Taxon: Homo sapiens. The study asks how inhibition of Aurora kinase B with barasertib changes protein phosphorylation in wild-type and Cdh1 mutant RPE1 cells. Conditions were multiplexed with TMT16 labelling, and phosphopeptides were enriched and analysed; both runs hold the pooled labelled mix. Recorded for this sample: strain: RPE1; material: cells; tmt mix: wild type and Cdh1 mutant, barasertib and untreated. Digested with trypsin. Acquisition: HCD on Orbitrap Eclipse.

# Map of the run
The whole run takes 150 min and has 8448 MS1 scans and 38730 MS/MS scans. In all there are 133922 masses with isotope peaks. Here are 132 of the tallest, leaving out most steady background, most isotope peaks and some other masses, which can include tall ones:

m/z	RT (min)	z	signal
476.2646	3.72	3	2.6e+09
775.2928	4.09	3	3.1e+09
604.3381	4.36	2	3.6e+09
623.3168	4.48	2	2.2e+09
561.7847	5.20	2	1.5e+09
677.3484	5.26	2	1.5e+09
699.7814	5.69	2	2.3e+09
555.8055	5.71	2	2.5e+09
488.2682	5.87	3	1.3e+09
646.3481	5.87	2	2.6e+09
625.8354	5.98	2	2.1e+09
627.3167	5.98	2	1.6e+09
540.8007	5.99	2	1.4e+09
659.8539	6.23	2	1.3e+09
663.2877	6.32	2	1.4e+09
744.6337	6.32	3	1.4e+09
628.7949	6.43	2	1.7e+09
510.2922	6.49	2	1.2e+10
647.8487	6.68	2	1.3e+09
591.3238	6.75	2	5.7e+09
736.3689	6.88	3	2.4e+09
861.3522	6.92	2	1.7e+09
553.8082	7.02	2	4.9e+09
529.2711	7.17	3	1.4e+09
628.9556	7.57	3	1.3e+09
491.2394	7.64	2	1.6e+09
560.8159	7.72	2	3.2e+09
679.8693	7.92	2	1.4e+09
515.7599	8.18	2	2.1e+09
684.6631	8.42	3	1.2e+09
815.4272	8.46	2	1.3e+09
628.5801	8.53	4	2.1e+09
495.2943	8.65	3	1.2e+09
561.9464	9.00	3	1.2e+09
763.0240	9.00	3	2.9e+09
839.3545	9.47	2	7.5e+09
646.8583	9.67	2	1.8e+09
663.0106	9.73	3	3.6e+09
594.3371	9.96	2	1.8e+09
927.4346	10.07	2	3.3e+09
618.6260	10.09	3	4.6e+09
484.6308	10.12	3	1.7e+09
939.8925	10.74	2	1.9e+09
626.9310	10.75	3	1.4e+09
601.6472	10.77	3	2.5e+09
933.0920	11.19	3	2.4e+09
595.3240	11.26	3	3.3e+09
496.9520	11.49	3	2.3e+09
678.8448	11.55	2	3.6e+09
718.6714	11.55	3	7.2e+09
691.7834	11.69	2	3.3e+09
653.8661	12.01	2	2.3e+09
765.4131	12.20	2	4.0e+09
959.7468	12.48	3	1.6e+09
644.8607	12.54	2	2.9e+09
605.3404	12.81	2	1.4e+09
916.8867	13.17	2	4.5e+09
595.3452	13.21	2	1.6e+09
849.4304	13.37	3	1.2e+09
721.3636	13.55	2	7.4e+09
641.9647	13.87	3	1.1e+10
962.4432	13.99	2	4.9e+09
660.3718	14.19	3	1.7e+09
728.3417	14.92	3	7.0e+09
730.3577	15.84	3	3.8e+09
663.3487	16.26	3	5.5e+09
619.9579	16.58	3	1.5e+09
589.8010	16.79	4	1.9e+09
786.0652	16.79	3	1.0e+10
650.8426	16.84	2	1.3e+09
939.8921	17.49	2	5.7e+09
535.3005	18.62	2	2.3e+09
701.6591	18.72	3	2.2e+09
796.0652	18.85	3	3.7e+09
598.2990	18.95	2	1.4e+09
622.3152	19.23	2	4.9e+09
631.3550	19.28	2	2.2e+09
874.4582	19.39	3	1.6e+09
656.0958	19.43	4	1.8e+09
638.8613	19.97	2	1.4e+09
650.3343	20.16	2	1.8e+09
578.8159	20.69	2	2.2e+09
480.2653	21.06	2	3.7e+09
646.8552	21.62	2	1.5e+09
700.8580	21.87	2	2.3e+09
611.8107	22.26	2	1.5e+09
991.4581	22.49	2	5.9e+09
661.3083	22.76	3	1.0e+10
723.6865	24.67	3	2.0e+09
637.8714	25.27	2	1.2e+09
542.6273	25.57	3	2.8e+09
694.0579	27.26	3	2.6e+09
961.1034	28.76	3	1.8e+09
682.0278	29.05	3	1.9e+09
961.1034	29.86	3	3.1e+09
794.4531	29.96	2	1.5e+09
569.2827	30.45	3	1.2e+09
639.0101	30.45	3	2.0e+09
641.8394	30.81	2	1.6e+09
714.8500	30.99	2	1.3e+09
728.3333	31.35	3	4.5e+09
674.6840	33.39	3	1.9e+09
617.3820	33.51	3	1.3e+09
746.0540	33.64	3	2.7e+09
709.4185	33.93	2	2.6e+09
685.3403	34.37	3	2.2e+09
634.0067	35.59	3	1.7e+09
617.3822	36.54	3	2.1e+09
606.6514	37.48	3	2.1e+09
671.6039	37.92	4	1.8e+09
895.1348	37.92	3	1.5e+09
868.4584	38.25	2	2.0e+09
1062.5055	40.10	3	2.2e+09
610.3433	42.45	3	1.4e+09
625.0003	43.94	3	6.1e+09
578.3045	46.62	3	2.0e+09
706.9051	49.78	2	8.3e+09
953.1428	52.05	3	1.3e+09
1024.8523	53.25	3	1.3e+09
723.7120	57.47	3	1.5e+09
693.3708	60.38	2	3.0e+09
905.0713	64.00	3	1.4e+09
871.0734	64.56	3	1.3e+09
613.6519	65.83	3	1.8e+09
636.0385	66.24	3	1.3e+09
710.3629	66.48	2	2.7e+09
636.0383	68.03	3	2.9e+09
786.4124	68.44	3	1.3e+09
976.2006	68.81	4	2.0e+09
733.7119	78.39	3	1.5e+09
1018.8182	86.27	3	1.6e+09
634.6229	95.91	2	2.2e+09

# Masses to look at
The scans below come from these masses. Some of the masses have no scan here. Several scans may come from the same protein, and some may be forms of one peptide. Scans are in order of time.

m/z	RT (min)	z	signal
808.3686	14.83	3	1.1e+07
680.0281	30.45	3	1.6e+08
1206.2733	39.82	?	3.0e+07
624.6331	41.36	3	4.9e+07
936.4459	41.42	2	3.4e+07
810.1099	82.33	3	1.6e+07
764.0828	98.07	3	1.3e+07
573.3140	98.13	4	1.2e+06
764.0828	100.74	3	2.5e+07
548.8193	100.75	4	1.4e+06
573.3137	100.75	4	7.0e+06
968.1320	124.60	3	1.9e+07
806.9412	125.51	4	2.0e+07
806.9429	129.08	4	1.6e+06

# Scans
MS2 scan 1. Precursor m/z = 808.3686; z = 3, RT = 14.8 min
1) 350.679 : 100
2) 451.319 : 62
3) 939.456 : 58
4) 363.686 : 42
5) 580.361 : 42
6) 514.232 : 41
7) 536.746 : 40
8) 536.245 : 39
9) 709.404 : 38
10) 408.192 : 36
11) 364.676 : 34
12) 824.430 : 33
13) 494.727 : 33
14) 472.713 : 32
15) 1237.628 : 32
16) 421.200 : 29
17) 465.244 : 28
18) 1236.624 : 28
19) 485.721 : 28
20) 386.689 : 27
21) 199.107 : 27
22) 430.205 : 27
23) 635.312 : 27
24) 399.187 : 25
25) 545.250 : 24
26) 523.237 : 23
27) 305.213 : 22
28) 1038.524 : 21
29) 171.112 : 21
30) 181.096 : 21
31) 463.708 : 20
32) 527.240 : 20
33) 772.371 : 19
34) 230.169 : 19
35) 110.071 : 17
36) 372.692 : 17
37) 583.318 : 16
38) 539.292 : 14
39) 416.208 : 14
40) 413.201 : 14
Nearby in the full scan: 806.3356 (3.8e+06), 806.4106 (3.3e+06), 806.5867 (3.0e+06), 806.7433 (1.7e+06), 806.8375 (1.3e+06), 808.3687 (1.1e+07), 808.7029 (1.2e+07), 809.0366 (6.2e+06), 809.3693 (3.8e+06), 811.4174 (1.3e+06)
Interpreted peaks:
Imm-H: 110.071
TP-CO internal: 171.112
TP-H2O internal: 181.096
TP internal: 199.107
cleaved tag: 305.213
b4-H3PO4(2+): 386.689
PTVD internal: 413.201
b5-H3PO4(2+): 430.205
y1: 451.319
b1: 465.244
b6-H3PO4(2+): 494.727
b7-H3PO4(2+): 545.250
y2: 580.361
b3-H3PO4: 635.312
y3: 709.404
b4-H3PO4: 772.371
y4: 824.430
y5: 939.456
y6: 1038.524
y8: 1236.624
y8 iso1: 1237.628
ID: (+304.21)-C(+57.02)TS(+79.97)HSETPTVDDEEK(+304.21) (medium, 65%); alternatively (+304.21)-C(+57.02)T(+79.97)SHSETPTVDDEEK(+304.21) (very low, 30%)
Too few site-determining ions to place the modification firmly.
Protein: Supervillin (SVIL, O95425)

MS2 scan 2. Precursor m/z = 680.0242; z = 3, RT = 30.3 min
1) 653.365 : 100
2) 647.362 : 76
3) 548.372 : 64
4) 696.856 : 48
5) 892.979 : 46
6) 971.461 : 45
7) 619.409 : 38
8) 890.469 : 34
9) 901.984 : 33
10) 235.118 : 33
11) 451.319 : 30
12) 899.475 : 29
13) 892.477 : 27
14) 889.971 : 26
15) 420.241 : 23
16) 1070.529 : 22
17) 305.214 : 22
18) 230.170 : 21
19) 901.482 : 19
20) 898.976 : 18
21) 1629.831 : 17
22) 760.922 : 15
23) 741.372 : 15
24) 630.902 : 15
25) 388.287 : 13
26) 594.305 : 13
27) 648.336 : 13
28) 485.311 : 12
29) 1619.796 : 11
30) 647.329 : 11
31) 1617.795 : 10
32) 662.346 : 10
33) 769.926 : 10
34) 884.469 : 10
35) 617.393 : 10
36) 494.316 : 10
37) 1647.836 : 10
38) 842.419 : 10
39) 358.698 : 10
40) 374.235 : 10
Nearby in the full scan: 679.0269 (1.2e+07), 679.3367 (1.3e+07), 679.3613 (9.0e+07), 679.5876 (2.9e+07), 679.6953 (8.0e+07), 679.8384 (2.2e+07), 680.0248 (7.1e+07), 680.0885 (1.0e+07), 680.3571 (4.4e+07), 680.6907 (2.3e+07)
Interpreted peaks:
cleaved tag: 305.214
b1: 420.241
y1: 451.319
y6-H3PO4(2+): 485.311
y2: 548.372
b3: 594.305
y3-H3PO4: 617.393
prec-H3PO4(3+): 647.362
b9(2+): 662.346
b10-H3PO4(2+): 696.856
b4: 741.372
y11-H3PO4(2+): 760.922
b5: 842.419
b6: 971.461
b7: 1070.529
ID: (+304.21)-DSSFTEVPRS(+79.97)PK(+304.21) (high, 99%)
Protein: Supervillin (SVIL, O95425)

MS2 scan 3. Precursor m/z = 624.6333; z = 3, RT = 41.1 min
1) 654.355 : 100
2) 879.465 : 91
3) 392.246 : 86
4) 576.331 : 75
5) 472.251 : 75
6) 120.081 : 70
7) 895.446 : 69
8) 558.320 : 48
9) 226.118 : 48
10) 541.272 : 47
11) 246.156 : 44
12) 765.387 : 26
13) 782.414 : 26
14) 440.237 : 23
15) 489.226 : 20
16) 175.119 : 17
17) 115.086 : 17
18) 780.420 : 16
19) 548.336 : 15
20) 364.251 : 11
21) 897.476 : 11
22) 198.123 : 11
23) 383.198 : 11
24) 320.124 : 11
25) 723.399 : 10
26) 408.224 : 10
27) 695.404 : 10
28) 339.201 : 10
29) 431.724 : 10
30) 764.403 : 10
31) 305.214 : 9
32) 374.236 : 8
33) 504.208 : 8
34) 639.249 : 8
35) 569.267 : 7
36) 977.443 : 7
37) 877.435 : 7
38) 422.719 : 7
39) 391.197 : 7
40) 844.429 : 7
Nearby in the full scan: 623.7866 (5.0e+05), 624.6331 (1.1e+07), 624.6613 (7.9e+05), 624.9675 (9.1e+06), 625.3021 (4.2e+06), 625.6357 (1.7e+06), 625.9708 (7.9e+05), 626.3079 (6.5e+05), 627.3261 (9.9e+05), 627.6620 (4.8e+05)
Interpreted peaks:
Imm-F: 120.081
y1: 175.119
PQ-CO internal: 198.123
PQ internal: 226.118
y2: 246.156
cleaved tag: 305.214
FGD internal: 320.124
PQL internal: 339.201
a1: 364.251
b1: 392.246
y8-H3PO4(2+): 440.237
y4: 472.251
y8(2+): 489.226
PSFGD internal: 504.208
y5-H3PO4: 541.272
a3: 548.336
b3-H2O: 558.320
b3: 576.331
y5: 639.249
y6-H3PO4: 654.355
a4: 695.404
b4: 723.399
b5: 780.420
y7-H3PO4: 782.414
b6-H2O: 877.435
y8-H3PO4: 879.465
b6: 895.446
y8: 977.443
ID: (+304.21)-SPSFGDPQLS(+79.97)PEAR (high, 99%)
Protein: Supervillin (SVIL, O95425)

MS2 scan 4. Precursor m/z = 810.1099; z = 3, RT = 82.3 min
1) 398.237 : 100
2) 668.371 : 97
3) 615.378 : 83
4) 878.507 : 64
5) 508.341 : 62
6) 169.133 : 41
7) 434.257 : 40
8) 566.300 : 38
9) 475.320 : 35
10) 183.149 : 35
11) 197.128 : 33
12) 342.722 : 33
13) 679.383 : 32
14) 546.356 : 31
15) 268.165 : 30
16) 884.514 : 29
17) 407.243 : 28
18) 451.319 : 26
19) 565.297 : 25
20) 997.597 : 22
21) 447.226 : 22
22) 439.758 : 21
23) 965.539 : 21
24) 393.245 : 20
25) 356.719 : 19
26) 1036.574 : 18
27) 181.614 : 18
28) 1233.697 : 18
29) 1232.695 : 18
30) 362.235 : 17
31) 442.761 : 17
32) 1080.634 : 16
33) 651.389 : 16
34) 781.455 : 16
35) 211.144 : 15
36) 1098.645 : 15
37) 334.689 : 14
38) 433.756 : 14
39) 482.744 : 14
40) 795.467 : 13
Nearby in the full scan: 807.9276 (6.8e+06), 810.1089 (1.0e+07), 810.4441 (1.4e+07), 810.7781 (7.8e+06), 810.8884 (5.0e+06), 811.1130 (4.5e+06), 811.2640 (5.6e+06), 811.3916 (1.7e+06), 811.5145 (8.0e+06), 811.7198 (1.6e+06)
Interpreted peaks:
PV-CO internal: 169.133
PI-CO internal: 183.149
PV internal: 197.128
PI internal: 211.144
PVA internal: 268.165
y3(2+): 334.689
b1: 362.235
y5(2+): 439.758
y1: 451.319
b2: 475.320
y2: 508.341
b3: 546.356
b4-H3PO4: 615.378
y3: 668.371
y4: 781.455
y5: 878.507
b7-H3PO4: 884.514
y6: 965.539
b8-H3PO4: 997.597
y7: 1036.574
b9-H3PO4: 1098.645
y9: 1232.695
y9 iso1: 1233.697
ID: (+304.21)-GLAS(+79.97)PTAITPVASPIC(+57.02)GK(+304.21) (high, 98%)
Protein: Supervillin (SVIL, O95425)

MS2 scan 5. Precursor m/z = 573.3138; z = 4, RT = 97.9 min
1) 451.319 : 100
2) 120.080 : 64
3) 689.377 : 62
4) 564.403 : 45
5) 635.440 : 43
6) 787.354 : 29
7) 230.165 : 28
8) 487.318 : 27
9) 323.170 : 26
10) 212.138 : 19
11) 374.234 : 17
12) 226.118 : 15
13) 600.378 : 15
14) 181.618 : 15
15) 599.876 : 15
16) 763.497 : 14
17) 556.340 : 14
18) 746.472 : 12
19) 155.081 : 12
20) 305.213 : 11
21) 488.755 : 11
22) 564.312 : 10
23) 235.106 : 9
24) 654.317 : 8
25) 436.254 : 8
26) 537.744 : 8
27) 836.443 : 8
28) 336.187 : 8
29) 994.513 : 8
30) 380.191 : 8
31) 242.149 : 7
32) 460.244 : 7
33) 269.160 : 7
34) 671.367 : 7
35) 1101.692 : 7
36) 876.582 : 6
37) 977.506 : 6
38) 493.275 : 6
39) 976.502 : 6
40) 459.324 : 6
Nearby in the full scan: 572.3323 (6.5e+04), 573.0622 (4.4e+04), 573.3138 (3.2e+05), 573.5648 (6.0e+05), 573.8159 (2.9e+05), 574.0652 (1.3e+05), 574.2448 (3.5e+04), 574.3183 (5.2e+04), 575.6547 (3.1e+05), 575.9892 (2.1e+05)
Interpreted peaks:
Imm-F: 120.080
GP internal: 155.081
PQ internal: 226.118
QL internal: 242.149
cleaved tag: 305.213
PPQ internal: 323.170
GPPQ internal: 380.191
PPQL internal: 436.254
y1: 451.319
b2-H3PO4: 487.318
PPQLQ internal: 564.312
y2: 564.403
y8(2+): 599.876
y8(2+) iso1: 600.378
y3: 635.440
b3-H2O: 654.317
b4-H3PO4: 689.377
y4-NH3: 746.472
y4: 763.497
b4: 787.354
b5-H3PO4: 836.443
y5: 876.582
b7-H3PO4: 994.513
y7: 1101.692
ID: (+304.21)-S(+79.97)LSDFTGPPQLQALK(+304.21) (high, 98%)
Protein: Supervillin (SVIL, O95425)

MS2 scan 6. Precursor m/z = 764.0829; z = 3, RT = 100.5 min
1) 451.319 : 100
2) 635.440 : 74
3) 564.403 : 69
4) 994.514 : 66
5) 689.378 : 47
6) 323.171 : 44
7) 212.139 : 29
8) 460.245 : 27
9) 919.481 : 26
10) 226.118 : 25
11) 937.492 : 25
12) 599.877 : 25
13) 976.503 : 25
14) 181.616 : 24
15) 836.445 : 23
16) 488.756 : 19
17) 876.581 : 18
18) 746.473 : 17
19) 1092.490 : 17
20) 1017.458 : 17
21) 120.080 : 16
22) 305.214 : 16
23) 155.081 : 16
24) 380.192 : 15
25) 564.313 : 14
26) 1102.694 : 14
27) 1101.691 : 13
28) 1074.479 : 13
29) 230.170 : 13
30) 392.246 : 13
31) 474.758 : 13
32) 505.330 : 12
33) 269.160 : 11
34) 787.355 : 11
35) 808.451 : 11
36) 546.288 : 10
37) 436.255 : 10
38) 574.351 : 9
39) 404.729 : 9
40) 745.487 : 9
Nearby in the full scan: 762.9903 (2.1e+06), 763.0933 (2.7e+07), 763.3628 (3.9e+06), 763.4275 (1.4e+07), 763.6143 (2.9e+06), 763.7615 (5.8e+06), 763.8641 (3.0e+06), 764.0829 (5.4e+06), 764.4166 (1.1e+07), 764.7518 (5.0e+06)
Same neutral mass as scan 5, in a different charge state, but 3 min later. A modification may sit on another residue here, which would move the fragments between the two sites. Recurring here: scan 5's b4, y1, y2, y3, y5, y7 and y8(2+).
Interpreted peaks:
Imm-F: 120.080
GP internal: 155.081
PQ internal: 226.118
cleaved tag: 305.214
PPQ internal: 323.171
GPPQ internal: 380.192
b1: 392.246
PPQL internal: 436.255
y1: 451.319
b2: 505.330
PPQLQ internal: 564.313
y2: 564.403
b3-H3PO4: 574.351
y8(2+): 599.877
y3: 635.440
b4-H3PO4: 689.378
y4-H2O: 745.487
y4-NH3: 746.473
b4: 787.355
b5-H3PO4: 836.445
y5: 876.581
b6-H3PO4: 937.492
b7-H3PO4: 994.514
b6-H2O: 1017.458
b7-H2O: 1074.479
b7: 1092.490
y7: 1101.691
y7 iso1: 1102.694
ID: (+304.21)-SLS(+79.97)DFTGPPQLQALK(+304.21) (high, 99%)
Protein: Supervillin (SVIL, O95425)

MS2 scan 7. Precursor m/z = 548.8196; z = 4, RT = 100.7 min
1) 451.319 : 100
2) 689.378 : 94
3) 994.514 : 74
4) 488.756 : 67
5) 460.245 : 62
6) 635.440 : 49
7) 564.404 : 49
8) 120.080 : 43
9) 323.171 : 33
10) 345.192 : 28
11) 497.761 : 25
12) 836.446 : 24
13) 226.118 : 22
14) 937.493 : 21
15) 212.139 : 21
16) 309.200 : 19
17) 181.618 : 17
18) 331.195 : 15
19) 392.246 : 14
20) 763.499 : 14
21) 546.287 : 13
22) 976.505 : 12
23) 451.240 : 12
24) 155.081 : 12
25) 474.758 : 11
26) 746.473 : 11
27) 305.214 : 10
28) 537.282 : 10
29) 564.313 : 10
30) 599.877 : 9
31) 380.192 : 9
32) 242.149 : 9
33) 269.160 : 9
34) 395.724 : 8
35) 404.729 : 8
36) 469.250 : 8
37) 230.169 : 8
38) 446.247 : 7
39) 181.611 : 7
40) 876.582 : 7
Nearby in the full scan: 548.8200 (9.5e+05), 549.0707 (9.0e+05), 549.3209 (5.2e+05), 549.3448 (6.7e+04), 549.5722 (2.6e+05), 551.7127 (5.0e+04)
Against scan 5, the neutral mass is about 97.98 Da lighter. Recurring here: that scan's y1, y2, y3, y4, y5 and y8(2+). Moved by the same mass: that scan's b4 to 689.378.
Interpreted peaks:
Imm-F: 120.080
GP internal: 155.081
PQ internal: 226.118
QL internal: 242.149
cleaved tag: 305.214
PPQ internal: 323.171
GPPQ internal: 380.192
b1: 392.246
y1: 451.319
PPQLQ internal: 564.313
y2: 564.404
y8(2+): 599.877
y3: 635.440
b4: 689.378
y4-NH3: 746.473
y4: 763.499
b5: 836.446
y5: 876.582
b6: 937.493
b7-H2O: 976.505
b7: 994.514
ID: (+304.21)-SLS(-18.01)DFTGPPQLQALK(+304.21) (medium, 80%); alternatively (+304.21)-SLSD(-18.01)FTGPPQLQALK(+304.21) (very low, 5%)
Too few site-determining ions to place the modification firmly.
Protein: Supervillin (SVIL, O95425)

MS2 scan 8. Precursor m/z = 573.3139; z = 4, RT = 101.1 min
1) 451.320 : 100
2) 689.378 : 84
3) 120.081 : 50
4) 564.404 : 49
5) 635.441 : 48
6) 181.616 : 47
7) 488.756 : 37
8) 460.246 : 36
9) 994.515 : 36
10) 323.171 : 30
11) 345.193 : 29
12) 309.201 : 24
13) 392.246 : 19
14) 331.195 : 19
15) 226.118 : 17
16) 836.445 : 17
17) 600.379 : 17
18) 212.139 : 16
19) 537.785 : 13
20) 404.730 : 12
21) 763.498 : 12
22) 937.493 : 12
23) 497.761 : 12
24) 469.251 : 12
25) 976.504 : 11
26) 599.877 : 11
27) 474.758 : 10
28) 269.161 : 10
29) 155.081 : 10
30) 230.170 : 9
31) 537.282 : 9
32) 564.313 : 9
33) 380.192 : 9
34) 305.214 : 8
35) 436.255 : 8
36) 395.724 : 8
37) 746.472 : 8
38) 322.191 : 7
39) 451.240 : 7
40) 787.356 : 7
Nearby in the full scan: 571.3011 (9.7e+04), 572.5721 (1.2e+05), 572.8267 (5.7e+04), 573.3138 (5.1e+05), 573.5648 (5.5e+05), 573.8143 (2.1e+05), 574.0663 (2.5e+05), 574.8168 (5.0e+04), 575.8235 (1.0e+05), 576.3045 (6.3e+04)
The same neutral mass as scan 6, at another charge. Recurring here: that scan's b1, b4, y1, y2, y3 and y8(2+).
Interpreted peaks:
Imm-F: 120.081
GP internal: 155.081
PQ internal: 226.118
cleaved tag: 305.214
PPQ internal: 323.171
GPPQ internal: 380.192
b1: 392.246
PPQL internal: 436.255
y1: 451.320
PPQLQ internal: 564.313
y2: 564.404
y8(2+): 599.877
y3: 635.441
b4-H3PO4: 689.378
y4-NH3: 746.472
y4: 763.498
b4: 787.356
b5-H3PO4: 836.445
b6-H3PO4: 937.493
b7-H3PO4: 994.515
ID: (+304.21)-SLS(+79.97)DFTGPPQLQALK(+304.21) (fairly high, 95%)
Protein: Supervillin (SVIL, O95425)

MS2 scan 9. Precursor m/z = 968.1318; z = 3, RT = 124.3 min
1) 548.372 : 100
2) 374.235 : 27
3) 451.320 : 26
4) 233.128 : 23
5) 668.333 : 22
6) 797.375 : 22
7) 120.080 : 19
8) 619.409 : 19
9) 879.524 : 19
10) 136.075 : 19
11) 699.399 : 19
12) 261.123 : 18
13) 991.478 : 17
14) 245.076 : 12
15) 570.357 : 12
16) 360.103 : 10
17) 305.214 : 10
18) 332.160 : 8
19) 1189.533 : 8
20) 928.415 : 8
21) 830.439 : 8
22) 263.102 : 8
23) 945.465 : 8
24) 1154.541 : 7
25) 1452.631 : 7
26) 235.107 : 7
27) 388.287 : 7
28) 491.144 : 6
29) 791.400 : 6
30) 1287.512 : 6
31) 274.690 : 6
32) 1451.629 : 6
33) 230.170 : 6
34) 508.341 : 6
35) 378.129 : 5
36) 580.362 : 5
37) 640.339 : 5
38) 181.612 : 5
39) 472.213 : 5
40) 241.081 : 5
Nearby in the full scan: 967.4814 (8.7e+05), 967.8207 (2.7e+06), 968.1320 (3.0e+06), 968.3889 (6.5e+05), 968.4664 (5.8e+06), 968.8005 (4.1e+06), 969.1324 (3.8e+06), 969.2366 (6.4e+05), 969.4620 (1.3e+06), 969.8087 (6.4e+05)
Interpreted peaks:
Imm-F: 120.080
Imm-Y: 136.075
PY-CO internal: 233.128
YA internal: 235.107
DE internal: 245.076
PY internal: 261.123
DF internal: 263.102
y2(2+): 274.690
cleaved tag: 305.214
PYA internal: 332.160
DED internal: 360.103
DFD internal: 378.129
y1: 451.320
b1: 472.213
MDED internal: 491.144
y2: 548.372
b3-H3PO4: 570.357
y3: 619.409
a3: 640.339
b3: 668.333
b4-H3PO4: 699.399
b4: 797.375
b5-H3PO4: 830.439
y5: 879.524
b5: 928.415
b6-H3PO4: 945.465
b8-H3PO4: 1189.533
b8: 1287.512
b10-H3PO4: 1451.629
b10-H3PO4 iso1: 1452.631
ID: (+304.21)-S(+79.97)PVEMDEDFDVIFDPYAPK(+304.21) (high, 99%)
Protein: Supervillin (SVIL, O95425)

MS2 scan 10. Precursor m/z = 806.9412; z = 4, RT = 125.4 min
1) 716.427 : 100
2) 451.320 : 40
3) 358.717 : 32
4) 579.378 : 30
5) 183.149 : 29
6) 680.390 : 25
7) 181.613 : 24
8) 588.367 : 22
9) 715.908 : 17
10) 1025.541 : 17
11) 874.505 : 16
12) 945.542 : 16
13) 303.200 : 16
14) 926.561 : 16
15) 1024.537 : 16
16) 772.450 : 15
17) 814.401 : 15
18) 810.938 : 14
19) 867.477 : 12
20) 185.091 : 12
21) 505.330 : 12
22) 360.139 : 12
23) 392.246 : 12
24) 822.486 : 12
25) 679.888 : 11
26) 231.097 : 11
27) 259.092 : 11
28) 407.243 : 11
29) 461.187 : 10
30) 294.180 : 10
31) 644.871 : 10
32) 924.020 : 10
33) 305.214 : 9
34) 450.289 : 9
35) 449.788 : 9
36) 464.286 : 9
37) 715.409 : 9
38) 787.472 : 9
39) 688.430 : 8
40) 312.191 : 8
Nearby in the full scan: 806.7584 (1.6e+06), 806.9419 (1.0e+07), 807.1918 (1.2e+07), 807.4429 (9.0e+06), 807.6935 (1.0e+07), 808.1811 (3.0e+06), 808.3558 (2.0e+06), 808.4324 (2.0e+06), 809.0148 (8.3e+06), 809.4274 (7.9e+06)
Interpreted peaks:
TE internal: 231.097
EE internal: 259.092
PIT-H2O internal: 294.180
cleaved tag: 305.214
PIT internal: 312.191
TEE internal: 360.139
b1: 392.246
y1: 451.320
TTEE internal: 461.187
b2: 505.330
y2: 579.378
b3-H3PO4: 588.367
y10(2+): 679.888
y11(2+): 715.409
y4: 787.472
b4: 814.401
y5: 874.505
b6-H3PO4: 926.561
y6: 945.542
b6: 1024.537
b6 iso1: 1025.541
ID: (+304.21)-SLT(+79.97)QPITTEEVVIAATLQASAHQK(+304.21) (high, 99%)
Protein: a variant or close relative of Supervillin (SVIL, O95425)

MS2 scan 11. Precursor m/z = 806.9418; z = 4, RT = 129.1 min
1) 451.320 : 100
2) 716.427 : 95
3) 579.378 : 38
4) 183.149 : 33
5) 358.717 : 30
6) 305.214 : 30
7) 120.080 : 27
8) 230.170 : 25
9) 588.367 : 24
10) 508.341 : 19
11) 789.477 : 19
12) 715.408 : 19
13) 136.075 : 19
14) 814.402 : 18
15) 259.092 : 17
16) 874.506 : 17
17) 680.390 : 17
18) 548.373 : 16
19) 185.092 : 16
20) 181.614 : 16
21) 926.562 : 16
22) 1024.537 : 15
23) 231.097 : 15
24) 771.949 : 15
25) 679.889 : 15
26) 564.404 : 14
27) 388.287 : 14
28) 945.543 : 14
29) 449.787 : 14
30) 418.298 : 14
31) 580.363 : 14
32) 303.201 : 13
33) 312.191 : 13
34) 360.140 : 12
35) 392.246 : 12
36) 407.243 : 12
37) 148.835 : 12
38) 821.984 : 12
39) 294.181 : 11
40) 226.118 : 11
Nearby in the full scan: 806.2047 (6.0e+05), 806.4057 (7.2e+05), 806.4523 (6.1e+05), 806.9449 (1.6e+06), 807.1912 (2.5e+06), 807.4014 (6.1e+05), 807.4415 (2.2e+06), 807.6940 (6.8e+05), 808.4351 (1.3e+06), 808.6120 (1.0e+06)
Same precursor as scan 10, but 4 min later. The peaks in common include that scan's b4, b6, y1, y2, y5, y6, y10(2+) and y11(2+).
Interpreted peaks:
QP internal: 226.118
TE internal: 231.097
EE internal: 259.092
PIT-H2O internal: 294.181
cleaved tag: 305.214
PIT internal: 312.191
TEE internal: 360.140
b1: 392.246
y1: 451.320
y2: 579.378
b3-H3PO4: 588.367
y10(2+): 679.889
y10(2+) iso1: 680.390
y11(2+): 715.408
y12(2+): 771.949
b4: 814.402
y5: 874.506
b6-H3PO4: 926.562
y6: 945.543
b6: 1024.537
ID: (+304.21)-SLT(+79.97)QPITTEEVVIAATLQASAHQK(+304.21) (high, 98%)
Protein: a variant or close relative of Supervillin (SVIL, O95425)

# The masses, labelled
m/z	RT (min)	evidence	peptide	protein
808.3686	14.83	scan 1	(+304.21)-C(+57.02)TS(+79.97)HSETPTVDDEEK(+304.21) (site uncertain)	SVIL
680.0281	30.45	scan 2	(+304.21)-DSSFTEVPRS(+79.97)PK(+304.21)	SVIL
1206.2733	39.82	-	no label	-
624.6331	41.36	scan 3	(+304.21)-SPSFGDPQLS(+79.97)PEAR	SVIL
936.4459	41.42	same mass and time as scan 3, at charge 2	(+304.21)-SPSFGDPQLS(+79.97)PEAR	SVIL
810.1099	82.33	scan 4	(+304.21)-GLAS(+79.97)PTAITPVASPIC(+57.02)GK(+304.21)	SVIL
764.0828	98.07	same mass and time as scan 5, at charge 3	(+304.21)-S(+79.97)LSDFTGPPQLQALK(+304.21)	SVIL
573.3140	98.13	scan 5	(+304.21)-S(+79.97)LSDFTGPPQLQALK(+304.21)	SVIL
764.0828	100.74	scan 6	(+304.21)-SLS(+79.97)DFTGPPQLQALK(+304.21)	SVIL
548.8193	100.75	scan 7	(+304.21)-SLS(-18.01)DFTGPPQLQALK(+304.21) (site uncertain)	SVIL
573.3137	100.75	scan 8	(+304.21)-SLS(+79.97)DFTGPPQLQALK(+304.21)	SVIL
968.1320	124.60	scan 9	(+304.21)-S(+79.97)PVEMDEDFDVIFDPYAPK(+304.21)	SVIL
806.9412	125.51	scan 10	(+304.21)-SLT(+79.97)QPITTEEVVIAATLQASAHQK(+304.21)	a variant or close relative of SVIL
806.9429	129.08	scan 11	(+304.21)-SLT(+79.97)QPITTEEVVIAATLQASAHQK(+304.21)	a variant or close relative of SVIL

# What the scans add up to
- Scans 1, 2, 3, 4, 5, 6, 7, 8, 9, 10 and 11: 7 peptides of Supervillin (SVIL, O95425) or of its close relatives.